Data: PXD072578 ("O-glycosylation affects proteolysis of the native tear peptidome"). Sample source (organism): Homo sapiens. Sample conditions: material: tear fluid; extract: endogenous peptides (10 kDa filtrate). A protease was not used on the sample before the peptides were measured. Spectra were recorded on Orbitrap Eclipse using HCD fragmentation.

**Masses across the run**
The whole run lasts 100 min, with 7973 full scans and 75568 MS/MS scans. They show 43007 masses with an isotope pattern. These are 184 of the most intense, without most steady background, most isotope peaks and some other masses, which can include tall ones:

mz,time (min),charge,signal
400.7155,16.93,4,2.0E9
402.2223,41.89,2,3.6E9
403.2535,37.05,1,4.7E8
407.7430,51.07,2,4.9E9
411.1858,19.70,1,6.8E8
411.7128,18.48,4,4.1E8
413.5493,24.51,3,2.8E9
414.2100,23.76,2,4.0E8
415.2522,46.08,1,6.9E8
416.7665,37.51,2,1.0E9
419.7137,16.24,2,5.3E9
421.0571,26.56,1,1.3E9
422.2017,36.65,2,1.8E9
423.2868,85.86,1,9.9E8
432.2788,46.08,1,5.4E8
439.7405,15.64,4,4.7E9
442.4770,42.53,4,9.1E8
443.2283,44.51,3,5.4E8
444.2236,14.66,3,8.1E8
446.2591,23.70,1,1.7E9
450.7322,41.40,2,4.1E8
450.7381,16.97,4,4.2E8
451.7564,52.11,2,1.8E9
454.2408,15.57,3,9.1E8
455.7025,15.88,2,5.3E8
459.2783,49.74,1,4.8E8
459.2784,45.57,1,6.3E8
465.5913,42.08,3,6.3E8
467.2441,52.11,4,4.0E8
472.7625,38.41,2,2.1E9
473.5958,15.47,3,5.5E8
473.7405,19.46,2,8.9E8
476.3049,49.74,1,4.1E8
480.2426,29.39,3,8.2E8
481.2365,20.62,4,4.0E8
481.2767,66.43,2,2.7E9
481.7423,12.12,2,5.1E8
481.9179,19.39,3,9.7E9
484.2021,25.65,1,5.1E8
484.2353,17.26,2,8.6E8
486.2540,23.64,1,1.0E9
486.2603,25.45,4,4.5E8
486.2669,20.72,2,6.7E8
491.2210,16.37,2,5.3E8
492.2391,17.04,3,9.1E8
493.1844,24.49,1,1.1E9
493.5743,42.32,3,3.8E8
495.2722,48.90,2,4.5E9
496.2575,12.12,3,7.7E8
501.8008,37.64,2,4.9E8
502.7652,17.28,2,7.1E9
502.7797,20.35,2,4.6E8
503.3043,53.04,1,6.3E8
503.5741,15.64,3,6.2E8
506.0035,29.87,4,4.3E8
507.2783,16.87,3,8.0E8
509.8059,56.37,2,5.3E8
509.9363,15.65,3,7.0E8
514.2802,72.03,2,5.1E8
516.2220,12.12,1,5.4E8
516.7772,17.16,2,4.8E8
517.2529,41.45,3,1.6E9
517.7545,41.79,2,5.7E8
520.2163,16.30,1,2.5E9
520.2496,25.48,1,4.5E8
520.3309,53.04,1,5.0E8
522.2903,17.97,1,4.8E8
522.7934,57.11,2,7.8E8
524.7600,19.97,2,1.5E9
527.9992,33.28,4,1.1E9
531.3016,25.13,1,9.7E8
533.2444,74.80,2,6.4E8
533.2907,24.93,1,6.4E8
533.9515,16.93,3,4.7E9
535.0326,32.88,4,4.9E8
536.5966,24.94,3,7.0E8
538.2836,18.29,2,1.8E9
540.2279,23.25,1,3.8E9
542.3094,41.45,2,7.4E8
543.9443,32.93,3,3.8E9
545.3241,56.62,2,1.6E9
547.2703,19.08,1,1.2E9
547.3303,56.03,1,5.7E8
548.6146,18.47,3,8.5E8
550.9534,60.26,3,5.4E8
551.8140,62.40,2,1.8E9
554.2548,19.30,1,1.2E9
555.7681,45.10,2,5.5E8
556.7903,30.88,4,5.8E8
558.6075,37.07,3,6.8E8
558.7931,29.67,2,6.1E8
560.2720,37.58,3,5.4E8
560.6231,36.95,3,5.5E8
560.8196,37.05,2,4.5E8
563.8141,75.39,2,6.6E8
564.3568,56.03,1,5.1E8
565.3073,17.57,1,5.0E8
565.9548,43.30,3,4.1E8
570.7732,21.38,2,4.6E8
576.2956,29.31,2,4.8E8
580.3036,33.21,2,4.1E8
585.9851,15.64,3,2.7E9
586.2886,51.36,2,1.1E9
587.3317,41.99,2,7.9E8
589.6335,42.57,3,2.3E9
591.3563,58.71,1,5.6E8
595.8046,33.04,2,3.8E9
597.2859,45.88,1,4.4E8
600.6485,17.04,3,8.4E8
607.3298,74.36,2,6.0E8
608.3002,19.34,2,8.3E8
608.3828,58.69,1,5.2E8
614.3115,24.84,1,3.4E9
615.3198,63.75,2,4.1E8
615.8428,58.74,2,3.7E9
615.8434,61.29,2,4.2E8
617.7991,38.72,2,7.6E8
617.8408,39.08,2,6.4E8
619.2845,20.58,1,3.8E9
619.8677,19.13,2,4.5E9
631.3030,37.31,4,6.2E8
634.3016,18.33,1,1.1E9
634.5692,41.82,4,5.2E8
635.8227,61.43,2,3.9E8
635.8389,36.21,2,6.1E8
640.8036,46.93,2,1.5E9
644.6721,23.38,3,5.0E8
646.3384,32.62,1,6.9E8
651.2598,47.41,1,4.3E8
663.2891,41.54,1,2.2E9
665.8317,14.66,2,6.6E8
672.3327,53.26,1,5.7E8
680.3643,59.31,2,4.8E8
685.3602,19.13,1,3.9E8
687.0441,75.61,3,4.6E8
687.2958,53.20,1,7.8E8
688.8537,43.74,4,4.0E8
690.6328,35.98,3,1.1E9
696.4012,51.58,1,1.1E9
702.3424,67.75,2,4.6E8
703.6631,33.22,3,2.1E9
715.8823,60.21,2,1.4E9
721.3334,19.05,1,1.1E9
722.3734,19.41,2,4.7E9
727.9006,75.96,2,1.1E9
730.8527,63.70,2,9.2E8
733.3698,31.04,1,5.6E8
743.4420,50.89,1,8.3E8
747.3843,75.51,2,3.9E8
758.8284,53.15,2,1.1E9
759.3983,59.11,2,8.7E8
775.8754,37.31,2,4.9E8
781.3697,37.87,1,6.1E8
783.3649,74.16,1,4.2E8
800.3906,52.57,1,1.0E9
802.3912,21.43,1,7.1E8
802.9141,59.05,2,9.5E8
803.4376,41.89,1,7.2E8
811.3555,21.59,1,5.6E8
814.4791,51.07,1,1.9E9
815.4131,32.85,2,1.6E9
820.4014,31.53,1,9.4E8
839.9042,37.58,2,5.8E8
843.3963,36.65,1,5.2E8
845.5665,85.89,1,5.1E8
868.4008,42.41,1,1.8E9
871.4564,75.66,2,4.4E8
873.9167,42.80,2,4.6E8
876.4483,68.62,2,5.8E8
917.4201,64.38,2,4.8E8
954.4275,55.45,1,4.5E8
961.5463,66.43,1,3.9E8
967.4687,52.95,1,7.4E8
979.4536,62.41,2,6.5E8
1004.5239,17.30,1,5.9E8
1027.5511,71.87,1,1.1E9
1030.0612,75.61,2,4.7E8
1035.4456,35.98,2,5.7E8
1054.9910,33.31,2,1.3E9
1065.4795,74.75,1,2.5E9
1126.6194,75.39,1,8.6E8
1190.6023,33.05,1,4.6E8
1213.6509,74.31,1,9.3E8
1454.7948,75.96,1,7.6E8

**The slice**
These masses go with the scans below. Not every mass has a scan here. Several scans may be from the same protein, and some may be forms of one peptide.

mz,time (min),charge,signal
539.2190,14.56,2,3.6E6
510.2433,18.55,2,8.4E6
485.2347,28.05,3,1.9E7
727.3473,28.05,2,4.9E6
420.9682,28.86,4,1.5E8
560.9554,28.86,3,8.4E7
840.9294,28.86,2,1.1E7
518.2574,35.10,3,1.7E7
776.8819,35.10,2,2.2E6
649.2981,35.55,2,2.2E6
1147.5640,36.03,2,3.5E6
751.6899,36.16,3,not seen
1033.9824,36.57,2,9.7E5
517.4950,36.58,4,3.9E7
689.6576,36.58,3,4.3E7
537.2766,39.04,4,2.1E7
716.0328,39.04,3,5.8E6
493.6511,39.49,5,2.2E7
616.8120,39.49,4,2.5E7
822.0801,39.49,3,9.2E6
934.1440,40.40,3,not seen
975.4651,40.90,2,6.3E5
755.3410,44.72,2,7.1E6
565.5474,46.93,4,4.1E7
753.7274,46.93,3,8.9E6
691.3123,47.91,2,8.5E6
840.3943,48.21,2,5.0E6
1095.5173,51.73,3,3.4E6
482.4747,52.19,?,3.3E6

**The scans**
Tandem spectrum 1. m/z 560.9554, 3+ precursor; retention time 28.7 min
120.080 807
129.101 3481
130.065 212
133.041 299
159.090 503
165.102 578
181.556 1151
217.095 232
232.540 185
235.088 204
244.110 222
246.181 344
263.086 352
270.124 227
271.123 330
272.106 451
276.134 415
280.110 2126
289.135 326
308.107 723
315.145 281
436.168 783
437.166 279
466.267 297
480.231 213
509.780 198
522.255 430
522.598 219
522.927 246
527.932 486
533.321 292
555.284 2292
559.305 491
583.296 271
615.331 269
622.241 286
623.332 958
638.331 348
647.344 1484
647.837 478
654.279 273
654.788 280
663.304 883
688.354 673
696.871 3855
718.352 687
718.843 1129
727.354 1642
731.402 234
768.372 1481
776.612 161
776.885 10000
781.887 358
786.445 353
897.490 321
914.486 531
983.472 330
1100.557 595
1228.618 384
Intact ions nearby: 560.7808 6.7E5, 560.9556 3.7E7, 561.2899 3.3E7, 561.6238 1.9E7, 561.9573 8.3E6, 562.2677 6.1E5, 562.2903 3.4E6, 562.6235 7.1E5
Ion assignments: 120.080 [immonium F], 159.090 [immonium W], 246.181 [y2], 271.123 [b2-H2O], 272.106 [b2-NH3], 276.134 [internal-FQ], 280.110 [internal-C[Carbamidomethyl]F-CO], 289.135 [b2], 308.107 [internal-C[Carbamidomethyl]F], 315.145 [internal-QW], 436.168 [internal-C[Carbamidomethyl]FQ], 466.267 [y7(2+)], 533.321 [y4], 555.284 [prec-NH3(3+)], 559.305 [y8(2+)], 622.241 [internal-C[Carbamidomethyl]FQW], 623.332 [y9(2+)], 688.354 [y10-NH3(2+)], 696.871 [y10(2+)], 718.352 [b10(2+)], 768.372 [y11-NH3(2+)], 776.885 [y11(2+)], 786.445 [y6-NH3], 914.486 [y7-NH3], 1228.618 [y9-NH3]
Peptide: KC[Carbamidomethyl]FQWQRNMRKV (0.99)
Source protein: Lactotransferrin (LTF, P02788)

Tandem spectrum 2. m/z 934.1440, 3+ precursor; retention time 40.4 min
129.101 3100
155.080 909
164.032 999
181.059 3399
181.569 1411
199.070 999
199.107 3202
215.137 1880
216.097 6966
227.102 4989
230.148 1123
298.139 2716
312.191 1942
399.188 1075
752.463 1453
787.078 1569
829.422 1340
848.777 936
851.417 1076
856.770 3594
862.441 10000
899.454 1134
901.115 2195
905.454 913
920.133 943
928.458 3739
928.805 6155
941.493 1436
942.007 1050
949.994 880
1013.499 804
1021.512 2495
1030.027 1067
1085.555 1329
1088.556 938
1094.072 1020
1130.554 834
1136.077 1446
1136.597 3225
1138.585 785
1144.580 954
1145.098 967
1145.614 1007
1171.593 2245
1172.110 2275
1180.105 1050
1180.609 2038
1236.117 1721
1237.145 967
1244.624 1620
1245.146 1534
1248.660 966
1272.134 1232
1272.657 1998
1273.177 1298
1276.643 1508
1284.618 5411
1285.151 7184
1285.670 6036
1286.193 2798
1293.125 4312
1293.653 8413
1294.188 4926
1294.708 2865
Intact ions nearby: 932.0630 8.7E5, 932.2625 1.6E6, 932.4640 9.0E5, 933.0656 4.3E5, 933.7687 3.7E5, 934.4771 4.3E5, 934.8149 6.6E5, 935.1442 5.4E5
Ion assignments: 199.070 [b2-NH3], 215.137 [y2], 216.097 [b2], 298.139 [internal-PEA], 312.191 [y3], 752.463 [y7], 862.441 [y21(3+)], 928.458 [prec-NH3(3+)], 941.493 [y15-NH3(2+)], 949.994 [y15(2+)], 1021.512 [y16-NH3(2+)], 1030.027 [y16(2+)], 1085.555 [y17-NH3(2+)], 1094.072 [y17(2+)], 1136.077 [y18-NH3(2+)], 1144.580 [y18(2+)], 1171.593 [y19-NH3(2+)], 1180.105 [y19(2+)], 1180.609 [y19(2+) 13C], 1236.117 [b20-H2O(2+)], 1244.624 [y20(2+)], 1245.146 [b20(2+)], 1284.618 [b21-H2O(2+)], 1285.151 [b21-NH3(2+)], 1293.653 [b21(2+)]
Peptide: SQPEATKC[Carbamidomethyl]FQWQRNMRKVRGPPV (0.90)
Source protein: Lactotransferrin (LTF, P02788)

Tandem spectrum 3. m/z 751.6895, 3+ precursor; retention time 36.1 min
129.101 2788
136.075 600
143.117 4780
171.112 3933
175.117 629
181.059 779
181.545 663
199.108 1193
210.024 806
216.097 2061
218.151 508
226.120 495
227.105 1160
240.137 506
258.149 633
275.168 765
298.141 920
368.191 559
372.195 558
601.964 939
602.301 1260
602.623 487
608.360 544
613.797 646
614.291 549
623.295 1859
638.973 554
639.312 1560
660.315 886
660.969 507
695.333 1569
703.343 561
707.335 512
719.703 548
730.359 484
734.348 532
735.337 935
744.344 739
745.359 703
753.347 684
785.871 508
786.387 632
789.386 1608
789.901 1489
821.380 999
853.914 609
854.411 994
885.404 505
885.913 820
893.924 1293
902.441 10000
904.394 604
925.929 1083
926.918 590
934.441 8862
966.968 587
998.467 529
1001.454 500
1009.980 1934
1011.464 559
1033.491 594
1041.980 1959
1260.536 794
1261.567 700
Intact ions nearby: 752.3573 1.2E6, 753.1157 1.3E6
Ion assignments: 143.117 [a2], 171.112 [b2], 175.117 [y1], 240.137 [b3-H2O], 258.149 [b3], 298.141 [internal-PEA], 368.191 [b4-H2O], 372.195 [y3-CH4SO], 703.343 [y5-NH3], 730.359 [prec-CH4SO(3+)], 735.337 [y10(2+)], 785.871 [y11(2+)], 789.386 [y12-CH4SO(2+)], 821.380 [y12(2+)], 853.914 [y13-CH4SO(2+)], 854.411 [y13-CH4SO(2+) 13C], 885.913 [y13(2+)], 902.441 [y14-CH4SO(2+)], 925.929 [y14-NH3(2+)], 934.441 [y14(2+)], 998.467 [y15(2+)], 1009.980 [y16-CH4SO(2+)], 1041.980 [y16(2+)]
Peptide: AVSQPEATKC[Carbamidomethyl]FQWQRNM[Oxidation]R (0.90)
Source protein: Lactotransferrin (LTF, P02788)

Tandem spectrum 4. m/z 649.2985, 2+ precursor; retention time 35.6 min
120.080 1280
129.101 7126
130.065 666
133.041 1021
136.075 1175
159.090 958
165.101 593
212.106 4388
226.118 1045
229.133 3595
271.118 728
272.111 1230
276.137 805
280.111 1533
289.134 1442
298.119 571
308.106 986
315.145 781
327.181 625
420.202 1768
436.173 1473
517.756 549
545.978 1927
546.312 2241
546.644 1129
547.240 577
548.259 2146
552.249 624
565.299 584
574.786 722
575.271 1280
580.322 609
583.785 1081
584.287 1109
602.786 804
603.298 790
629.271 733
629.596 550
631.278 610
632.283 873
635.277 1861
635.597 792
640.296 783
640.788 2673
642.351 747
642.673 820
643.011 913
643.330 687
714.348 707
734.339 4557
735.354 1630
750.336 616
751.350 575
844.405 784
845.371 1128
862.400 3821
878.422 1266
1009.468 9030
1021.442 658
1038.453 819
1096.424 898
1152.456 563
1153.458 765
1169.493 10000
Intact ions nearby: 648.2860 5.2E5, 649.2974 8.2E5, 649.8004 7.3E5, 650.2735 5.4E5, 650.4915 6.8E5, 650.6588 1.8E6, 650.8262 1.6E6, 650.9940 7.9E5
Ion assignments: 120.080 [immonium F], 133.041 [immonium C(cam)], 159.090 [immonium W], 271.118 [b2-H2O], 272.111 [b2-NH3], 276.137 [internal-FQ], 280.111 [internal-C[Carbamidomethyl]F-CO], 289.134 [b2], 308.106 [internal-C[Carbamidomethyl]F], 315.145 [internal-QW], 420.202 [y3], 517.756 [b7(2+)], 547.240 [b4-NH3], 548.259 [y4], 640.296 [prec-H2O(2+)], 640.788 [prec-NH3(2+)], 734.339 [y5], 750.336 [b5], 845.371 [y6-NH3], 862.400 [y6], 1009.468 [y7], 1152.456 [y8-NH3], 1153.458 [y8-NH3 13C], 1169.493 [y8]
Peptide: KC[Carbamidomethyl]FQWQRNM (0.99)
Source protein: Lactotransferrin (LTF, P02788)

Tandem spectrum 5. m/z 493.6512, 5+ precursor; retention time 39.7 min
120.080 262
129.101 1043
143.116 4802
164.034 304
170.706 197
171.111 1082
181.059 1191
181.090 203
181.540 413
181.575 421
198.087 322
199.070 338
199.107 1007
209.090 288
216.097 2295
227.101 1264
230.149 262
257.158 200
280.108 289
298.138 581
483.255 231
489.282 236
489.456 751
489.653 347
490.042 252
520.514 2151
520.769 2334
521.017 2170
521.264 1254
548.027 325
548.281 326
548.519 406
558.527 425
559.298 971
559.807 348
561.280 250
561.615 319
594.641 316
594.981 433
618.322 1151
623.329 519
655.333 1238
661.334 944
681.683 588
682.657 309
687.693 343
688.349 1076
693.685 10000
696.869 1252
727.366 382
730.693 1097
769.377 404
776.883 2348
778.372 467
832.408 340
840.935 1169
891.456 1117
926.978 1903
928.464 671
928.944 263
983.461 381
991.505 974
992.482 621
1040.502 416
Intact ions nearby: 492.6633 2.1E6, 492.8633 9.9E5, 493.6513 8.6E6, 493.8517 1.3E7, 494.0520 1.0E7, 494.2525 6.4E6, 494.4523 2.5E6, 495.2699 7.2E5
Relative to scan 1, the neutral mass is about 783.38 Da heavier. Shared peaks include scan 1's y8(2+), y9(2+), y10(2+) and y11(2+).
Ion assignments: 120.080 [immonium F], 143.116 [a2], 171.111 [b2], 198.087 [internal-SQ-H2O], 199.107 [internal-PE-CO], 209.090 [internal-PE-H2O], 216.097 [internal-SQ], 227.101 [internal-PE], 230.149 [a3], 298.138 [internal-PEA], 483.255 [b5], 490.042 [prec-H2O(5+)], 559.298 [y8(2+)], 594.641 [y13(3+)], 594.981 [y13(3+) 13C], 618.322 [y14(3+)], 623.329 [y9(2+)], 661.334 [y15(3+)], 688.349 [y10-NH3(2+)], 693.685 [y16(3+)], 696.869 [y10(2+)], 776.883 [y11(2+)], 832.408 [y12-NH3(2+)], 840.935 [y12(2+)], 891.456 [y13(2+)], 926.978 [y14(2+)], 991.505 [y15(2+)]
Peptide: AVSQPEATKC[Carbamidomethyl]FQWQRNMRKV (0.99)
Source protein: Lactotransferrin (LTF, P02788)

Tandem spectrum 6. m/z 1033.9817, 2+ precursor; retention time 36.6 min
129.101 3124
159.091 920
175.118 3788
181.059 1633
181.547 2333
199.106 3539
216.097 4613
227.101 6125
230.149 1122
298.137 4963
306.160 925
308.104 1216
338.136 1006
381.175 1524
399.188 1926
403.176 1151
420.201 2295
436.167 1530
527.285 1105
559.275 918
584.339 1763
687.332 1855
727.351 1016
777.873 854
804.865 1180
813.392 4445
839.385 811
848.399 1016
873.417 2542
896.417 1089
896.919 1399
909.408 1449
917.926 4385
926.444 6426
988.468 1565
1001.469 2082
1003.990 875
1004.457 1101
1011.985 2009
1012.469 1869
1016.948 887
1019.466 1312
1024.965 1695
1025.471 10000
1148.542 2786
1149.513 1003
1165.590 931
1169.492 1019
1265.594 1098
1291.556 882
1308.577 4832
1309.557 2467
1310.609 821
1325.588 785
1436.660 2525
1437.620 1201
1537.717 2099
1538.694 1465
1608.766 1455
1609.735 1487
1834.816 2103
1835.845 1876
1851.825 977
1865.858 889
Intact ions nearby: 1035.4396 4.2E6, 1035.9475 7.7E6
Against scan 2, this peptide measures about 733.46 Da lighter. Shared peaks include that scan's b2. Moved by the same mass, divided by the ion's charge: that scan's y17(2+) to 727.351 (y10(2+) here), y19(2+) to 813.392 (y12(2+) here).
Ion assignments: 159.091 [immonium W], 175.118 [y1], 199.106 [internal-PE-CO], 216.097 [b2], 227.101 [internal-PE], 230.149 [internal-TK], 298.137 [internal-PEA], 306.160 [y2], 308.104 [internal-C[Carbamidomethyl]F], 399.188 [internal-PEAT], 403.176 [y3-NH3], 420.201 [y3], 436.167 [internal-C[Carbamidomethyl]FQ], 527.285 [internal-PEATK], 559.275 [y4-NH3], 687.332 [y5-NH3], 727.351 [y10(2+)], 777.873 [y11(2+)], 804.865 [y12-NH3(2+)], 813.392 [y12(2+)], 873.417 [y6-NH3], 917.926 [y14-NH3(2+)], 926.444 [y14(2+)], 1001.469 [y7-NH3], 1024.965 [prec-H2O(2+)], 1025.471 [prec-NH3(2+)], 1148.542 [y8-NH3], 1165.590 [y8], 1308.577 [y9-NH3], 1325.588 [y9], 1436.660 [y10-NH3], 1537.717 [y11-NH3], 1608.766 [y12-NH3], 1834.816 [y14-NH3]
Peptide: SQPEATKC[Carbamidomethyl]FQWQRNMR (0.99)
Source protein: Lactotransferrin (LTF, P02788)

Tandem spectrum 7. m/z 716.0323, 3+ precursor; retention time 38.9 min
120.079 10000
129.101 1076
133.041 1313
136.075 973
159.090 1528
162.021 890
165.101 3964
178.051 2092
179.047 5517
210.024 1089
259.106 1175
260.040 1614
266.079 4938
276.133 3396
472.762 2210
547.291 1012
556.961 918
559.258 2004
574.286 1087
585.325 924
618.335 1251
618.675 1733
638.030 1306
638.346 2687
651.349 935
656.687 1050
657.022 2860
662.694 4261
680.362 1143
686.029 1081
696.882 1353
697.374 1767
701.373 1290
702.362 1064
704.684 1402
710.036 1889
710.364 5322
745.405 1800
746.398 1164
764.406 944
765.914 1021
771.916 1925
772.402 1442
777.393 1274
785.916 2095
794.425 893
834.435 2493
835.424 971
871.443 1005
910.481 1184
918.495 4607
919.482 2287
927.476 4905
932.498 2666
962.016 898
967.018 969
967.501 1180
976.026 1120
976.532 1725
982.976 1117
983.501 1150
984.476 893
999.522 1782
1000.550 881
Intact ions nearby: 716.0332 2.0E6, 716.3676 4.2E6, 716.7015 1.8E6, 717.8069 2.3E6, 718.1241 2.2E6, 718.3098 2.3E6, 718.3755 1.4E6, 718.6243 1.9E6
Ion assignments: 120.079 [immonium F], 133.041 [immonium C(cam)], 159.090 [immonium W], 179.047 [y1], 259.106 [b2-NH3], 266.079 [y2], 276.133 [b2], 559.258 [y5], 574.286 [b8(2+)], 710.036 [prec-H2O(3+)], 710.364 [prec-NH3(3+)], 765.914 [b11(2+)], 785.916 [b12-NH3(2+)], 794.425 [b12(2+)], 834.435 [b13-NH3(2+)], 871.443 [y8], 927.476 [y15-NH3(2+)], 932.498 [b15-NH3(2+)], 976.026 [b16-NH3(2+)], 976.532 [b16-NH3(2+) 13C], 999.522 [y9]
Peptide: FQWQRNMRKVRGPPVSC[Carbamidomethyl] (0.90)
Source protein: Lactotransferrin (LTF, P02788)

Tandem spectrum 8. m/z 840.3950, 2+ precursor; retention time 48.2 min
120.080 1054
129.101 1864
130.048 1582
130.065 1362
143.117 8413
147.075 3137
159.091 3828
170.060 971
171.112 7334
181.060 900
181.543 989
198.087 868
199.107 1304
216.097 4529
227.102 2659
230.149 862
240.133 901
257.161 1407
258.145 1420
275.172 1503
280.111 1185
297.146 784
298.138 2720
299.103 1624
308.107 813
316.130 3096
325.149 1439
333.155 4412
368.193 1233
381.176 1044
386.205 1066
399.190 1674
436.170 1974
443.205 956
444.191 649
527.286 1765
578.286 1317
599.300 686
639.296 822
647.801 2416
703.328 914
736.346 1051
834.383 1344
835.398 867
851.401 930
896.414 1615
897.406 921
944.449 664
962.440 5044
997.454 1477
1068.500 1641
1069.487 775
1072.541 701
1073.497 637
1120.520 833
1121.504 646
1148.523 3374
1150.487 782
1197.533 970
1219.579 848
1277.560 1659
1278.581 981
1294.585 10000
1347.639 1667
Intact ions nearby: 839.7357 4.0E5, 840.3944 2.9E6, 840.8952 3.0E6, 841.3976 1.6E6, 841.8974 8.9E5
Relative to scan 3, this peptide measures about 573.27 Da lighter. Shared peaks include scan 3's b2 and b3. Shifted by that mass, divided by the ion's charge: that scan's y14(2+) to 647.801 (y10(2+) here).
Ion assignments: 120.080 [immonium F], 130.048 [y1-NH3], 143.117 [a2], 147.075 [y1], 159.091 [immonium W], 171.112 [b2], 198.087 [internal-SQ-H2O], 199.107 [internal-PE-CO], 216.097 [internal-SQ], 227.102 [internal-PE], 230.149 [a3], 240.133 [b3-H2O], 258.145 [b3], 280.111 [internal-C[Carbamidomethyl]F-CO], 298.138 [internal-PEA], 308.107 [internal-C[Carbamidomethyl]F], 316.130 [y2-NH3], 333.155 [y2], 368.193 [b4-H2O], 386.205 [b4], 399.190 [internal-PEAT], 443.205 [y3-H2O], 444.191 [y3-NH3], 527.286 [internal-PEATK], 639.296 [y10-NH3(2+)], 647.801 [y10(2+)], 896.414 [y6], 997.454 [y7], 1068.500 [y8], 1197.533 [y9], 1219.579 [b11], 1277.560 [y10-NH3], 1294.585 [y10], 1347.639 [b12]
Peptide: AVSQPEATKC[Carbamidomethyl]FQWQ (0.99)
Source protein: Lactotransferrin (LTF, P02788)

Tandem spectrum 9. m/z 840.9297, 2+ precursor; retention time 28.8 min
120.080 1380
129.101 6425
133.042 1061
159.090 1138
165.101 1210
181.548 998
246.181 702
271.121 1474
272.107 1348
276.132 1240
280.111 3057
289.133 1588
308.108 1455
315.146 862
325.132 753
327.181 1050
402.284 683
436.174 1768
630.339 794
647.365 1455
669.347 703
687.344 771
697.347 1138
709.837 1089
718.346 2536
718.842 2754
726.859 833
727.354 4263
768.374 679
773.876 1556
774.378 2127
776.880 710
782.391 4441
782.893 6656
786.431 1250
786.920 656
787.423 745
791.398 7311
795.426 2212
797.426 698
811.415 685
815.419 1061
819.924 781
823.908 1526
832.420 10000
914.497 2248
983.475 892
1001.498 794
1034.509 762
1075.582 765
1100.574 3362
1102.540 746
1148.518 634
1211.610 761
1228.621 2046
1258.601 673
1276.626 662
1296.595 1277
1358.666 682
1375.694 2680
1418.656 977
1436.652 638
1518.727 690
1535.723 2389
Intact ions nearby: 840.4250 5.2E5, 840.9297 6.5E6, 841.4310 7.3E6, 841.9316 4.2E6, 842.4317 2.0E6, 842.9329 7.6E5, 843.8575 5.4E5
Same neutral mass as scan 1, at another charge and at about the same time. Recurring here: scan 1's b2, b10(2+), y2 and y11(2+).
Ion assignments: 120.080 [immonium F], 133.042 [immonium C(cam)], 159.090 [immonium W], 246.181 [y2], 271.121 [b2-H2O], 272.107 [b2-NH3], 276.132 [internal-FQ], 280.111 [internal-C[Carbamidomethyl]F-CO], 289.133 [b2], 308.108 [internal-C[Carbamidomethyl]F], 315.146 [internal-QW], 402.284 [y3], 630.339 [y5-NH3], 647.365 [y5], 709.837 [b10-NH3(2+)], 718.346 [b10(2+)], 718.842 [b10(2+) 13C], 768.374 [y11-NH3(2+)], 773.876 [b11-NH3(2+)], 774.378 [b11-NH3(2+) 13C], 776.880 [y11(2+)], 782.391 [b11(2+)], 782.893 [b11(2+) 13C], 786.431 [y6-NH3], 832.420 [prec-NH3(2+)], 914.497 [y7-NH3], 1034.509 [b7], 1100.574 [y8-NH3], 1228.621 [y9-NH3], 1375.694 [y10-NH3], 1418.656 [b10-NH3], 1535.723 [y11-NH3]
Peptide: KC[Carbamidomethyl]FQWQRNMRKV (0.99)
Source protein: Lactotransferrin (LTF, P02788)

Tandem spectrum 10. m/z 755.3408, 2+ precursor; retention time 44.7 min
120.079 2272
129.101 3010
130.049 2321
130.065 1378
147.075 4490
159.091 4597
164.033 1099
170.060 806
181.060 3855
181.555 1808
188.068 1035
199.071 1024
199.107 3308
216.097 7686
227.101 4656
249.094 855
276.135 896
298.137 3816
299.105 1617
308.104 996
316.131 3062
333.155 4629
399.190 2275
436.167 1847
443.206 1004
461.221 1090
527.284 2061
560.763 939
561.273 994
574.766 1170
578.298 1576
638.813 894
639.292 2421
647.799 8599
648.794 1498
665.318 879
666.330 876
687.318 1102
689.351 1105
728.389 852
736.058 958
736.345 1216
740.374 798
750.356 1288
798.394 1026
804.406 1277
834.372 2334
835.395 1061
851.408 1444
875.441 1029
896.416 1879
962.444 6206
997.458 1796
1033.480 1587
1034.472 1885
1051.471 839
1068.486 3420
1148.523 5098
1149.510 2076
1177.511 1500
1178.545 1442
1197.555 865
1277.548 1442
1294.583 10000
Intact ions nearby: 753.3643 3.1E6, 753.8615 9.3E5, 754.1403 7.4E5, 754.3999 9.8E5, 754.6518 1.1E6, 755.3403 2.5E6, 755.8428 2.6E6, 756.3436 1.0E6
Against scan 8, this peptide measures about 170.11 Da lighter. Recurring here: that scan's y1, y2, y6, y7, y8, y9, y10 and y10(2+). Moved by the same mass: scan 8's b4 to 216.097 (b2 here), b12 to 1177.511 (b10 here).
Ion assignments: 120.079 [immonium F], 130.049 [y1-NH3], 147.075 [y1], 159.091 [immonium W], 199.071 [b2-NH3], 199.107 [internal-PE-CO], 216.097 [b2], 227.101 [internal-PE], 276.135 [internal-FQ], 298.137 [internal-PEA], 308.104 [internal-C[Carbamidomethyl]F], 316.131 [y2-NH3], 333.155 [y2], 436.167 [internal-C[Carbamidomethyl]FQ], 443.206 [y3-H2O], 461.221 [y3], 527.284 [internal-PEATK], 639.292 [y10-NH3(2+)], 647.799 [y10(2+)], 896.416 [y6], 997.458 [y7], 1051.471 [y8-NH3], 1068.486 [y8], 1177.511 [b10], 1197.555 [y9], 1277.548 [y10-NH3], 1294.583 [y10]
Peptide: SQPEATKC[Carbamidomethyl]FQWQ (0.99)
Source protein: Lactotransferrin (LTF, P02788)

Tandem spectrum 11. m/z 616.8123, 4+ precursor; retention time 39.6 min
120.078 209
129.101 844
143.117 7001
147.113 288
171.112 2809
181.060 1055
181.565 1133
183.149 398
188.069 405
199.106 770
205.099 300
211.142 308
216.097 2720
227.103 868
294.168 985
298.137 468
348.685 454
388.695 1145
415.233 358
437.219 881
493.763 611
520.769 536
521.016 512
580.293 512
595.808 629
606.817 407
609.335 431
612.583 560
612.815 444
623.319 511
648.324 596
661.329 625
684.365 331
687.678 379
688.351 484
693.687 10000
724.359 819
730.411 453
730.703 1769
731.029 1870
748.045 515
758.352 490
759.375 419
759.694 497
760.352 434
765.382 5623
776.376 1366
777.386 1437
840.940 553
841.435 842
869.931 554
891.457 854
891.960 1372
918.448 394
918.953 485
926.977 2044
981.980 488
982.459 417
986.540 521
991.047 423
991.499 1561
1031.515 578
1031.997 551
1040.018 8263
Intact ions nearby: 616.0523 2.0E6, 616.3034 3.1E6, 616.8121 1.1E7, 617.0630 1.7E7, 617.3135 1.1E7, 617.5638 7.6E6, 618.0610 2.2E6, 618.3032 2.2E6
Same neutral mass as scan 5, at another charge and at about the same time. The peaks in common include that scan's b2, y12(2+), y13(2+), y14(2+), y15(2+), y15(3+) and y16(3+).
Ion assignments: 120.078 [immonium F], 143.117 [a2], 171.112 [b2], 199.106 [internal-PE-CO], 216.097 [internal-SQ], 227.103 [internal-PE], 661.329 [y15(3+)], 688.351 [y10-NH3(2+)], 693.687 [y16(3+)], 758.352 [b13-H2O(2+)], 765.382 [y18(3+)], 840.940 [y12(2+)], 841.435 [y12(2+) 13C], 891.457 [y13(2+)], 891.960 [y13(2+) 13C], 918.448 [y14-NH3(2+)], 918.953 [y14-NH3(2+) 13C], 926.977 [y14(2+)], 991.499 [y15(2+)], 1031.515 [y16-NH3(2+)], 1031.997 [b17(2+)], 1040.018 [y16(2+)]
Peptide: AVSQPEATKC[Carbamidomethyl]FQWQRNMRKV (0.90)
Source protein: Lactotransferrin (LTF, P02788)

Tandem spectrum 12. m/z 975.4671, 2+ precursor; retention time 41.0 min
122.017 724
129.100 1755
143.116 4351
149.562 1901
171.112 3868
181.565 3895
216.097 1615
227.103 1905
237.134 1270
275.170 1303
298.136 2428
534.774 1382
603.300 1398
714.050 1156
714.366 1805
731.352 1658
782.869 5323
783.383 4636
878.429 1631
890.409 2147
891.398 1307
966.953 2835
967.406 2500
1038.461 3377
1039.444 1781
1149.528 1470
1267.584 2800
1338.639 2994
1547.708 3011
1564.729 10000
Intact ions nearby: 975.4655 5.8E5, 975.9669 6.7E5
Relative to scan 8, the neutral mass is about 270.14 Da heavier. The peaks in common include that scan's b2. Shifted by that mass, divided by the ion's charge: that scan's y2 to 603.300 (y4 here), y7 to 1267.584 (y9 here), y8 to 1338.639 (y10 here), y10 to 1564.729 (y12 here), y10(2+) to 782.869 (y12(2+) here).
Ion assignments: 143.116 [a2], 171.112 [b2], 216.097 [internal-SQ], 227.103 [internal-PE], 603.300 [y4], 731.352 [y5], 782.869 [y12(2+)], 878.429 [y6], 890.409 [y14(2+)], 966.953 [prec-NH3(2+)], 1038.461 [y7], 1149.528 [y8-NH3], 1267.584 [y9], 1338.639 [y10], 1547.708 [y12-NH3], 1564.729 [y12]
Peptide: AVSQPEATKC[Carbamidomethyl]FQWQRN (0.99)
Source protein: Lactotransferrin (LTF, P02788)

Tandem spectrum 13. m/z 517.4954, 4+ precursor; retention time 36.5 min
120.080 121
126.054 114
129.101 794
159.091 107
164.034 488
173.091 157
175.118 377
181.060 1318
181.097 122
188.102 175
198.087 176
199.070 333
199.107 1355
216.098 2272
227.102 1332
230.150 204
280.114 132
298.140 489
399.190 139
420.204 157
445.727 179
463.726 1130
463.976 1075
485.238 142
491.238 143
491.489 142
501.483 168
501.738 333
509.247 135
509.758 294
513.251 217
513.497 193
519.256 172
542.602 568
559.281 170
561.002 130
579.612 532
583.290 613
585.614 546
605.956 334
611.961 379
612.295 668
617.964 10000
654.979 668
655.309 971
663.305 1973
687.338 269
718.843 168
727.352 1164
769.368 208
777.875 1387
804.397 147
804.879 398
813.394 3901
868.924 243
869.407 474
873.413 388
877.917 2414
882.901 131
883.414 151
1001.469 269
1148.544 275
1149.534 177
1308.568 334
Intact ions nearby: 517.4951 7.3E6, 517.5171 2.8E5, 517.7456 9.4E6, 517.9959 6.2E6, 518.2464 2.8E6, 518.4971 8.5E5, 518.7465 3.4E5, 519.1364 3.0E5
The same neutral mass as scan 6, in a different charge state and at about the same time. Shared peaks include that scan's b2, y1, y3, y10(2+), y11(2+) and y12(2+).
Ion assignments: 120.080 [immonium F], 159.091 [immonium W], 173.091 [internal-AT], 175.118 [y1], 188.102 [a2], 198.087 [b2-H2O], 199.070 [b2-NH3], 199.107 [internal-PE-CO], 216.098 [b2], 227.102 [internal-PE], 230.150 [internal-TK], 298.140 [internal-PEA], 399.190 [internal-PEAT], 420.204 [y3], 445.727 [y6(2+)], 463.726 [y14(4+)], 463.976 [y14(4+) 13C], 485.238 [y10(3+)], 509.758 [y7(2+)], 542.602 [y12(3+)], 559.281 [y4-NH3], 583.290 [y8(2+)], 585.614 [y13(3+)], 617.964 [y14(3+)], 663.305 [y9(2+)], 687.338 [y5-NH3], 718.843 [y10-NH3(2+)], 727.352 [y10(2+)], 769.368 [y11-NH3(2+)], 777.875 [y11(2+)], 804.397 [y12-H2O(2+)], 804.879 [y12-NH3(2+)], 813.394 [y12(2+)], 869.407 [y13-NH3(2+)], 873.413 [y6-NH3], 877.917 [y13(2+)], 1001.469 [y7-NH3], 1148.544 [y8-NH3], 1308.568 [y9-NH3]
Peptide: SQPEATKC[Carbamidomethyl]FQWQRNMR (0.99)
Source protein: Lactotransferrin (LTF, P02788)

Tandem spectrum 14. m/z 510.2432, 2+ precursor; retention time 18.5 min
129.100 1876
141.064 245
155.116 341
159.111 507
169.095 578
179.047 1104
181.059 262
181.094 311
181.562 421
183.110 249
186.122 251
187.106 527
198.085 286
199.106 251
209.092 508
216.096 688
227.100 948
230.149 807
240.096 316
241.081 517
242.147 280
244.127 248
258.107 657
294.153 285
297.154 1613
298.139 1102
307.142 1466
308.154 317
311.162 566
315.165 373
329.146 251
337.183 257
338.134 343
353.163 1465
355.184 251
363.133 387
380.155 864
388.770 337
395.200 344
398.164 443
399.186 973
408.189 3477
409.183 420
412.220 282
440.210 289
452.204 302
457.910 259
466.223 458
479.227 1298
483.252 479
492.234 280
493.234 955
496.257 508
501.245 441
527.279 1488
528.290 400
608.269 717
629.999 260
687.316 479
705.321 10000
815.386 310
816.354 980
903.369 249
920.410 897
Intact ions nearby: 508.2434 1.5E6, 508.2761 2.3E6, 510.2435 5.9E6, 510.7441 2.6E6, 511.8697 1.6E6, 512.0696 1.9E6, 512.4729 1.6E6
Ion assignments: 159.111 [a2], 169.095 [b2-H2O], 179.047 [y1], 187.106 [b2], 198.085 [internal-SQ-H2O], 199.106 [internal-PE-CO], 209.092 [internal-PE-H2O], 216.096 [internal-SQ], 227.100 [internal-PE], 230.149 [internal-TK], 297.154 [b3-H2O], 298.139 [b3-NH3], 307.142 [y2], 315.165 [b3], 353.163 [y6(2+)], 399.186 [internal-PEAT], 408.189 [y3], 412.220 [b4], 479.227 [y4], 527.279 [internal-PEATK], 608.269 [y5], 687.316 [y6-H2O], 705.321 [y6], 816.354 [y7-NH3], 920.410 [y8]
Peptide: VSQPEATKC[Carbamidomethyl] (0.99)
Source protein: Lactotransferrin (LTF, P02788)

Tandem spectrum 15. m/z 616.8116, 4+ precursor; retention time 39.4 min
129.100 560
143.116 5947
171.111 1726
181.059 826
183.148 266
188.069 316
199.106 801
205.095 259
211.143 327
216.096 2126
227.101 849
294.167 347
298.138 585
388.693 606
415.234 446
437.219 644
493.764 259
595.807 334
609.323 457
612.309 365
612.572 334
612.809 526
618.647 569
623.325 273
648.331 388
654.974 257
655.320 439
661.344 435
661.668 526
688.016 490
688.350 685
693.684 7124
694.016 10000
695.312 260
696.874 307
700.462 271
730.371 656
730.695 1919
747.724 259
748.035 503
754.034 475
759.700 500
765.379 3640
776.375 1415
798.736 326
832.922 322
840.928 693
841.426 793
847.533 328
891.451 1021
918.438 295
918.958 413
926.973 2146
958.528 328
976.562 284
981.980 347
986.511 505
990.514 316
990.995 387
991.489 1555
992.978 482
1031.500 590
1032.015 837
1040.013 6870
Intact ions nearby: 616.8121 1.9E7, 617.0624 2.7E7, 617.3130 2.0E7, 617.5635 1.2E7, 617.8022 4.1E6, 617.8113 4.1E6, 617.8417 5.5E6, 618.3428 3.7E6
Same neutral mass as scan 5, in a different charge state and at about the same time. The peaks in common include scan 5's y9(2+), y10(2+), y12(2+), y13(2+), y14(2+), y15(2+), y15(3+) and y16(3+).
Ion assignments: 143.116 [a2], 171.111 [b2], 199.106 [internal-PE-CO], 216.096 [internal-SQ], 227.101 [internal-PE], 298.138 [internal-PEA], 612.309 [b6], 623.325 [y9(2+)], 661.344 [y15(3+)], 688.350 [y10-NH3(2+)], 693.684 [y16(3+)], 694.016 [y16(3+) 13C], 696.874 [y10(2+)], 765.379 [y18(3+)], 840.928 [y12(2+)], 841.426 [y12(2+) 13C], 891.451 [y13(2+)], 926.973 [y14(2+)], 991.489 [y15(2+)], 1031.500 [y16-NH3(2+)], 1040.013 [y16(2+)]
Peptide: AVSQPEATKC[Carbamidomethyl]FQWQRNMRKV (0.90)
Source protein: Lactotransferrin (LTF, P02788)

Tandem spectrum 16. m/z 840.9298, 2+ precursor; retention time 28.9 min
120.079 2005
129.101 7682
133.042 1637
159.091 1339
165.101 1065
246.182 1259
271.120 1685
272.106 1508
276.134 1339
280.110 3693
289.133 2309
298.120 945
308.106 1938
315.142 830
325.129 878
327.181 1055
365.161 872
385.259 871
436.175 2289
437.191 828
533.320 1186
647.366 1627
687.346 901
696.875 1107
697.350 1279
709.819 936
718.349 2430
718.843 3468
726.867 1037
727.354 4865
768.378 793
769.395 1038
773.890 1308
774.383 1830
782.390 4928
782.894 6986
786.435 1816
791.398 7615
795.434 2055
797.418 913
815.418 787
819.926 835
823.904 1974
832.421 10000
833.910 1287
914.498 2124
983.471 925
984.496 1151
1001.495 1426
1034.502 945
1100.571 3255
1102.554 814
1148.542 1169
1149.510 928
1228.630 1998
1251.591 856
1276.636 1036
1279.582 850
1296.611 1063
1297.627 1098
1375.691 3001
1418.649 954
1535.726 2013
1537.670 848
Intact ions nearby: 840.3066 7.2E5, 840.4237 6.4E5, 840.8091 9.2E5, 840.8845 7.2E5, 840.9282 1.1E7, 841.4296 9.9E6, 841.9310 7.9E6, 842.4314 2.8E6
The same precursor as scan 9 and at about the same time. Recurring here: that scan's b2, b7, b10(2+), b11(2+), y2 and y5.
Ion assignments: 120.079 [immonium F], 133.042 [immonium C(cam)], 159.091 [immonium W], 246.182 [y2], 271.120 [b2-H2O], 272.106 [b2-NH3], 276.134 [internal-FQ], 280.110 [internal-C[Carbamidomethyl]F-CO], 289.133 [b2], 308.106 [internal-C[Carbamidomethyl]F], 385.259 [y3-NH3], 533.320 [y4], 647.366 [y5], 696.875 [y10(2+)], 718.349 [b10(2+)], 768.378 [y11-NH3(2+)], 773.890 [b11-NH3(2+)], 782.390 [b11(2+)], 782.894 [b11(2+) 13C], 786.435 [y6-NH3], 832.421 [prec-NH3(2+)], 914.498 [y7-NH3], 1034.502 [b7], 1100.571 [y8-NH3], 1148.542 [b8], 1228.630 [y9-NH3], 1251.591 [a9], 1279.582 [b9], 1375.691 [y10-NH3], 1418.649 [b10-NH3], 1535.726 [y11-NH3]
Peptide: KC[Carbamidomethyl]FQWQRNMRKV (0.99)
Source protein: Lactotransferrin (LTF, P02788)

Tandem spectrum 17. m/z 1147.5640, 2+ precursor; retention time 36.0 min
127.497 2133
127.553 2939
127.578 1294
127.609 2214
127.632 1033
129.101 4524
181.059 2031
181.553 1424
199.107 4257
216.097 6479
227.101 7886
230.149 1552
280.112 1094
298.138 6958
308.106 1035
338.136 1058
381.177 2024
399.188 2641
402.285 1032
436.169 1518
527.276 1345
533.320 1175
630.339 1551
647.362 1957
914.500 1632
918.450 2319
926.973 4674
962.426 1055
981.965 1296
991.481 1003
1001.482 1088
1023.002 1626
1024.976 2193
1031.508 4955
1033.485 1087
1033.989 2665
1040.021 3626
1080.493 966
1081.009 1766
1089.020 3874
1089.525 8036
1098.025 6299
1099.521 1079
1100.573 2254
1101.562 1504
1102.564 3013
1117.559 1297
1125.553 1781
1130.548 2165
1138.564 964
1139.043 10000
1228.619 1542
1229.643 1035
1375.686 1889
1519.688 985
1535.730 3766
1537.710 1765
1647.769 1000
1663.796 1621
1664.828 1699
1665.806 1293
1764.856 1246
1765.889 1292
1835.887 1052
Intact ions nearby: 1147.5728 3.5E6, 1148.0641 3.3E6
Relative to scan 15, the neutral mass is about 170.10 Da lighter. Recurring here: that scan's y14(2+), y15(2+) and y16(2+).
Ion assignments: 216.097 [b2], 298.138 [internal-PEA], 399.188 [internal-PEAT], 402.285 [y3], 527.276 [internal-PEATK], 533.320 [y4], 630.339 [y5-NH3], 647.362 [y5], 914.500 [y7-NH3], 918.450 [y14-NH3(2+)], 926.973 [y14(2+)], 991.481 [y15(2+)], 1024.976 [b16(2+)], 1031.508 [y16-NH3(2+)], 1040.021 [y16(2+)], 1089.020 [b17(2+)], 1089.525 [b17(2+) 13C], 1100.573 [y8-NH3], 1138.564 [prec-H2O(2+)], 1139.043 [prec-NH3(2+)], 1228.619 [y9-NH3], 1375.686 [y10-NH3], 1535.730 [y11-NH3], 1647.769 [b13], 1764.856 [y13-NH3], 1835.887 [y14-NH3]
Peptide: SQPEATKC[Carbamidomethyl]FQWQRNMRKV (0.90)
Source protein: Lactotransferrin (LTF, P02788)

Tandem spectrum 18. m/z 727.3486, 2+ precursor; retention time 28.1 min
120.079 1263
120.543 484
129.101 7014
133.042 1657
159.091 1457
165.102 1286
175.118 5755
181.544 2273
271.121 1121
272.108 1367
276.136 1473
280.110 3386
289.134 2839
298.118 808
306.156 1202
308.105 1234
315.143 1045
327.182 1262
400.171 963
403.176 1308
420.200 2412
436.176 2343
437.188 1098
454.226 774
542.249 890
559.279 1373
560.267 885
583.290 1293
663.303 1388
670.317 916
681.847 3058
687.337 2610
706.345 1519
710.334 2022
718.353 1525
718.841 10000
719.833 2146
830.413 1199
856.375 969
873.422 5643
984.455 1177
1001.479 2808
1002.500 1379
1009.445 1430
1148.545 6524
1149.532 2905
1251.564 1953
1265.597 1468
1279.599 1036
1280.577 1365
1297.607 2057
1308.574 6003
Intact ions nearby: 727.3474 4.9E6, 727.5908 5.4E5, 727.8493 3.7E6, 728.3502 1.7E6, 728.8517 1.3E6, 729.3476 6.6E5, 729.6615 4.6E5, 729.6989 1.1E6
Against scan 1, this peptide measures about 227.16 Da lighter. Recurring here: that scan's b2. Shifted by that mass, divided by the ion's charge: that scan's y4 to 306.156 (y2 here), y10(2+) to 583.290 (y8(2+) here), y11(2+) to 663.303 (y9(2+) here).
Ion assignments: 120.079 [immonium F], 133.042 [immonium C(cam)], 159.091 [immonium W], 175.118 [y1], 271.121 [b2-H2O], 272.108 [b2-NH3], 276.136 [internal-FQ], 280.110 [internal-C[Carbamidomethyl]F-CO], 289.134 [b2], 306.156 [y2], 308.105 [internal-C[Carbamidomethyl]F], 315.143 [internal-QW], 403.176 [y3-NH3], 420.200 [y3], 559.279 [y4-NH3], 583.290 [y8(2+)], 663.303 [y9(2+)], 687.337 [y5-NH3], 718.353 [prec-H2O(2+)], 718.841 [prec-NH3(2+)], 873.422 [y6-NH3], 1001.479 [y7-NH3], 1148.545 [b8], 1279.599 [b9], 1308.574 [y9-NH3]
Peptide: KC[Carbamidomethyl]FQWQRNMR (0.90)
Source protein: Lactotransferrin (LTF, P02788)

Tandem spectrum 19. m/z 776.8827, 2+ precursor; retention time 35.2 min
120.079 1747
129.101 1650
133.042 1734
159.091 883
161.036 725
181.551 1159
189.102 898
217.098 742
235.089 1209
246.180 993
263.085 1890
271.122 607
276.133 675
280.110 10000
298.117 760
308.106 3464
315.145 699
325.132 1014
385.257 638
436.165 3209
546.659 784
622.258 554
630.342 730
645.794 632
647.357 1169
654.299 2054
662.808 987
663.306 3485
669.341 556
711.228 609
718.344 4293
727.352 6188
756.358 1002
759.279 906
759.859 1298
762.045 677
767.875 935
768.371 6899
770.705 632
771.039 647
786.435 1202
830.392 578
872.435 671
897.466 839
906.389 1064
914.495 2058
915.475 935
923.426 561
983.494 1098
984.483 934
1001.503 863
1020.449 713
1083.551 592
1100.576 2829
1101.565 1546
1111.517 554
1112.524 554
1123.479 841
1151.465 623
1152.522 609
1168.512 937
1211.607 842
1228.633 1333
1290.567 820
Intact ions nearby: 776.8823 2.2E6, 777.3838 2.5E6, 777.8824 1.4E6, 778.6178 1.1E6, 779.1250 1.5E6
Relative to scan 9, this peptide measures about 128.09 Da lighter. Shared peaks include scan 9's y2 and y5. Shifted by that mass, divided by the ion's charge: scan 9's b10(2+) to 654.299 (b9(2+) here), b11(2+) to 718.344 (b10(2+) here).
Ion assignments: 120.079 [immonium F], 133.042 [a1], 159.091 [immonium W], 246.180 [y2], 276.133 [internal-FQ], 280.110 [a2], 308.106 [b2], 315.145 [internal-QW], 385.257 [y3-NH3], 436.165 [b3], 630.342 [y5-NH3], 645.794 [b9-NH3(2+)], 647.357 [y5], 654.299 [b9(2+)], 718.344 [b10(2+)], 767.875 [prec-H2O(2+)], 768.371 [prec-NH3(2+)], 786.435 [y6-NH3], 906.389 [b6], 914.495 [y7-NH3], 1020.449 [b7], 1100.576 [y8-NH3], 1151.465 [b8], 1228.633 [y9-NH3], 1290.567 [b9-NH3]
Peptide: C[Carbamidomethyl]FQWQRNMRKV (0.99)
Source protein: Lactotransferrin (LTF, P02788)

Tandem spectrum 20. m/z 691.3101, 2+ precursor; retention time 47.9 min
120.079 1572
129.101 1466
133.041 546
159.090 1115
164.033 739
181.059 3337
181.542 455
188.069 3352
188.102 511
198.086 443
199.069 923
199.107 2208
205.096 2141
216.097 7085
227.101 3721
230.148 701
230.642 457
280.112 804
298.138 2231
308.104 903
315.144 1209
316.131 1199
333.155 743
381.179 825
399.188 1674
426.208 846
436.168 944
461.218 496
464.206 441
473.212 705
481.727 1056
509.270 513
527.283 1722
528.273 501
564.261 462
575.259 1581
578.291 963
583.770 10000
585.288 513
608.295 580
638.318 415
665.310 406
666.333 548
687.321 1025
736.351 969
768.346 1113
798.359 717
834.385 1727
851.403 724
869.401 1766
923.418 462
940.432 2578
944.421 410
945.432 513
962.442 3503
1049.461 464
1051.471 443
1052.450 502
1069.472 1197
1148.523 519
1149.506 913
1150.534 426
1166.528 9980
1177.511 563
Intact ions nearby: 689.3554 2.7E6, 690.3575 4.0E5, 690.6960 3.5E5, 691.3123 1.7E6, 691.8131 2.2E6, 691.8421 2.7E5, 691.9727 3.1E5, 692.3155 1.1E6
Compared with scan 10, this peptide measures about 128.06 Da lighter. Shared peaks include scan 10's b2 and b10. Moved by the same mass: scan 10's y2 to 205.096 (y1 here), y3 to 333.155 (y2 here), y6 to 768.346 (y5 here), y7 to 869.401 (y6 here), y8 to 940.432 (y7 here).
Ion assignments: 120.079 [immonium F], 133.041 [immonium C(cam)], 159.090 [immonium W], 188.102 [a2], 198.086 [b2-H2O], 199.069 [b2-NH3], 199.107 [internal-PE-CO], 205.096 [y1], 216.097 [b2], 227.101 [internal-PE], 230.148 [internal-TK], 280.112 [internal-C[Carbamidomethyl]F-CO], 298.138 [internal-PEA], 308.104 [internal-C[Carbamidomethyl]F], 315.144 [y2-H2O], 316.131 [y2-NH3], 333.155 [y2], 399.188 [internal-PEAT], 461.218 [internal-ATKC[Carbamidomethyl]], 527.283 [internal-PEATK], 564.261 [internal-KC[Carbamidomethyl]FQ], 575.259 [y9-NH3(2+)], 583.770 [y9(2+)], 768.346 [y5], 869.401 [y6], 940.432 [y7], 1049.461 [b9], 1051.471 [y8-H2O], 1052.450 [y8-NH3], 1069.472 [y8], 1148.523 [y9-H2O], 1149.506 [y9-NH3], 1166.528 [y9], 1177.511 [b10]
Peptide: SQPEATKC[Carbamidomethyl]FQW (0.99)
Source protein: Lactotransferrin (LTF, P02788)

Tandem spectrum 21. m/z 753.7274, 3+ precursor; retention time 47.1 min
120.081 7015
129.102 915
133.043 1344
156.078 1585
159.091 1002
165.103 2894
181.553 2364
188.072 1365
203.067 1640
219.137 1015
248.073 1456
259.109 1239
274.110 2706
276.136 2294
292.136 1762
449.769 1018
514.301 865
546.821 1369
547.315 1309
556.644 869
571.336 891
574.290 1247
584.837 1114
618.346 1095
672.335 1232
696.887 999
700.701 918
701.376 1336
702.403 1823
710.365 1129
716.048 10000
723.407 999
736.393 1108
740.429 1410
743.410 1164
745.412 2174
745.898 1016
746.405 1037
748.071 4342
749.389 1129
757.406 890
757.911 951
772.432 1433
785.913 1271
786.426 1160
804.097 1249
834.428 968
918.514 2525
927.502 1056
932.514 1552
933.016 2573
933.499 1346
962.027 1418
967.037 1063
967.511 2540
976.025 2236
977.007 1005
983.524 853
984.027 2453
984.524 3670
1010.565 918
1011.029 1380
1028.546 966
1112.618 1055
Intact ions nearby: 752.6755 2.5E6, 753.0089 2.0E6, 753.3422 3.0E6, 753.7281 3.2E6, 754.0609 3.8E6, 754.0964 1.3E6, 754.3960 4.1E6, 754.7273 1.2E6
Relative to scan 7, the neutral mass is about 113.09 Da heavier. Recurring here: scan 7's b2 and b8(2+). Moved by the same mass: that scan's y1 to 292.136 (y2 here), y5 to 672.335 (y6 here), y8 to 984.524 (y9 here), y9 to 1112.618 (y10 here).
Ion assignments: 120.081 [immonium F], 133.043 [immonium C(cam)], 159.091 [immonium W], 259.109 [b2-NH3], 276.136 [b2], 292.136 [y2], 574.290 [b8(2+)], 672.335 [y6], 757.406 [y13(2+)], 757.911 [y13(2+) 13C], 785.913 [b12-NH3(2+)], 834.428 [b13-NH3(2+)], 932.514 [b15-NH3(2+)], 933.016 [b15-NH3(2+) 13C], 967.511 [y9-NH3], 976.025 [b16-NH3(2+)], 983.524 [y16-H2O(2+)], 984.027 [y16-NH3(2+)], 984.524 [y9], 1112.618 [y10]
Peptide: FQWQRNMRKVRGPPVSC[Carbamidomethyl]I (0.90)
Source protein: Lactotransferrin (LTF, P02788)

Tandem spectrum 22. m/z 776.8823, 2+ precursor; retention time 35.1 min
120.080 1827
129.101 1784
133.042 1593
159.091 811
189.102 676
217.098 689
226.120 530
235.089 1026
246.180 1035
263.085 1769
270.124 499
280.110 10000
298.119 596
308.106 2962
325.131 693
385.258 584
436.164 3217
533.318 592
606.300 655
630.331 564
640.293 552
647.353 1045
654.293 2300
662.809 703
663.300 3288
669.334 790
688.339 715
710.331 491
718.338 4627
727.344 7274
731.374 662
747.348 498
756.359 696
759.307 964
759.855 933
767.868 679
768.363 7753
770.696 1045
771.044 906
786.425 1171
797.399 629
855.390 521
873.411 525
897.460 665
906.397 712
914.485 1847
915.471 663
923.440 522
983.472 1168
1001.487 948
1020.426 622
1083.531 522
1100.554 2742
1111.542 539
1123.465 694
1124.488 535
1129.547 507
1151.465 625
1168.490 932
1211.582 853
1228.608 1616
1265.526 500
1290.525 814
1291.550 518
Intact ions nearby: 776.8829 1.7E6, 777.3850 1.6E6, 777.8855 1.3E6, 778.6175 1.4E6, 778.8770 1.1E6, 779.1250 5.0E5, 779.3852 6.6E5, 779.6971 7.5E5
Same precursor as scan 19 and at about the same time. Shared peaks include scan 19's b3, b6, b7, b8, b9(2+), b10(2+), y2 and y5.
Ion assignments: 120.080 [immonium F], 133.042 [a1], 159.091 [immonium W], 246.180 [y2], 280.110 [a2], 308.106 [b2], 385.258 [y3-NH3], 436.164 [b3], 533.318 [y4], 630.331 [y5-NH3], 647.353 [y5], 654.293 [b9(2+)], 688.339 [y10-NH3(2+)], 718.338 [b10(2+)], 767.868 [prec-H2O(2+)], 768.363 [prec-NH3(2+)], 786.425 [y6-NH3], 906.397 [b6], 914.485 [y7-NH3], 1020.426 [b7], 1100.554 [y8-NH3], 1151.465 [b8], 1228.608 [y9-NH3]
Peptide: C[Carbamidomethyl]FQWQRNMRKV (0.99)
Source protein: Lactotransferrin (LTF, P02788)

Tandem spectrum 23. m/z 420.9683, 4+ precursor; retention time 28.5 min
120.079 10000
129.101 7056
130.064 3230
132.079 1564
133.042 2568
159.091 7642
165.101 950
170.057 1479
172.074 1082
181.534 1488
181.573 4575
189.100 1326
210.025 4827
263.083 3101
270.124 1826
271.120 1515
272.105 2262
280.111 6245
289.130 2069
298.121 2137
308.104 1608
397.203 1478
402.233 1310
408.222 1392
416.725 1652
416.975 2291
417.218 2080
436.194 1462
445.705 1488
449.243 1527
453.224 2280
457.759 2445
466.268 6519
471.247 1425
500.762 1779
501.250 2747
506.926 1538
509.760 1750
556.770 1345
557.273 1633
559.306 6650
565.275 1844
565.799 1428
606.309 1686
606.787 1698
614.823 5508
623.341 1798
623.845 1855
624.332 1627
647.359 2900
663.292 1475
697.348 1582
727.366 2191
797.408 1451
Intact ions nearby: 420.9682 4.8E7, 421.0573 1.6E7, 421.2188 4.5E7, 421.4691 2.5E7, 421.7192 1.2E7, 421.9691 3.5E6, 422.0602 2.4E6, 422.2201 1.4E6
The same neutral mass as scan 1, at another charge and at about the same time. Shared peaks include that scan's b2, y7(2+), y8(2+) and y9(2+).
Ion assignments: 120.079 [immonium F], 133.042 [immonium C(cam)], 159.091 [immonium W], 271.120 [b2-H2O], 272.105 [b2-NH3], 289.130 [b2], 402.233 [y6(2+)], 436.194 [b3], 457.759 [y7-NH3(2+)], 466.268 [y7(2+)], 559.306 [y8(2+)], 614.823 [y9-NH3(2+)], 623.341 [y9(2+)], 623.845 [y9(2+) 13C], 647.359 [y5]
Peptide: KC[Carbamidomethyl]FQWQRNMRKV (0.99)
Source protein: Lactotransferrin (LTF, P02788)

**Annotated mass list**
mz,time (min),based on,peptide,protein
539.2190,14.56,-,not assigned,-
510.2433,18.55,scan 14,VSQPEATKC[Carbamidomethyl],LTF
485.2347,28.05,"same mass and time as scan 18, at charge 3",KC[Carbamidomethyl]FQWQRNMR,LTF
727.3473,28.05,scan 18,KC[Carbamidomethyl]FQWQRNMR,LTF
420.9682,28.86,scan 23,KC[Carbamidomethyl]FQWQRNMRKV,LTF
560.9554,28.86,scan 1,KC[Carbamidomethyl]FQWQRNMRKV,LTF
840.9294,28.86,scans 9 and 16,KC[Carbamidomethyl]FQWQRNMRKV,LTF
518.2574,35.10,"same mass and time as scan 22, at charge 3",C[Carbamidomethyl]FQWQRNMRKV,LTF
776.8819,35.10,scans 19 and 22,C[Carbamidomethyl]FQWQRNMRKV,LTF
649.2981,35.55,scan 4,KC[Carbamidomethyl]FQWQRNM,LTF
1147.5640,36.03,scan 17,SQPEATKC[Carbamidomethyl]FQWQRNMRKV,LTF
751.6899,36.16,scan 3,AVSQPEATKC[Carbamidomethyl]FQWQRNM[Oxidation]R,LTF
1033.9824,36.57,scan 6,SQPEATKC[Carbamidomethyl]FQWQRNMR,LTF
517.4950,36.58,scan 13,SQPEATKC[Carbamidomethyl]FQWQRNMR,LTF
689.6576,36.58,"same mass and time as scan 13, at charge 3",SQPEATKC[Carbamidomethyl]FQWQRNMR,LTF
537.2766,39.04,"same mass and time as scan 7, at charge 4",FQWQRNMRKVRGPPVSC[Carbamidomethyl],LTF
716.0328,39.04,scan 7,FQWQRNMRKVRGPPVSC[Carbamidomethyl],LTF
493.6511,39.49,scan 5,AVSQPEATKC[Carbamidomethyl]FQWQRNMRKV,LTF
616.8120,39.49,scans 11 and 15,AVSQPEATKC[Carbamidomethyl]FQWQRNMRKV,LTF
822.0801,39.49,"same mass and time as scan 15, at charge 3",AVSQPEATKC[Carbamidomethyl]FQWQRNMRKV,LTF
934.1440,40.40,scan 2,SQPEATKC[Carbamidomethyl]FQWQRNMRKVRGPPV,LTF
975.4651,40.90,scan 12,AVSQPEATKC[Carbamidomethyl]FQWQRN,LTF
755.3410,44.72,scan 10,SQPEATKC[Carbamidomethyl]FQWQ,LTF
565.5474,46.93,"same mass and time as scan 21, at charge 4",FQWQRNMRKVRGPPVSC[Carbamidomethyl]I,LTF
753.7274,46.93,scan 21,FQWQRNMRKVRGPPVSC[Carbamidomethyl]I,LTF
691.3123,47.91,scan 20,SQPEATKC[Carbamidomethyl]FQW,LTF
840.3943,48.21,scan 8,AVSQPEATKC[Carbamidomethyl]FQWQ,LTF
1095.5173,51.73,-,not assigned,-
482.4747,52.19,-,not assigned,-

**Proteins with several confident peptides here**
- Scans 1, 2, 3, 4, 5, 6, 7, 8, 9, 10, 11, 12, 13, 14, 15, 16, 17, 18, 19, 20, 21, 22 and 23: 16 peptides of Lactotransferrin (LTF, P02788). These scans cover residues 29-56 of its 710 residues.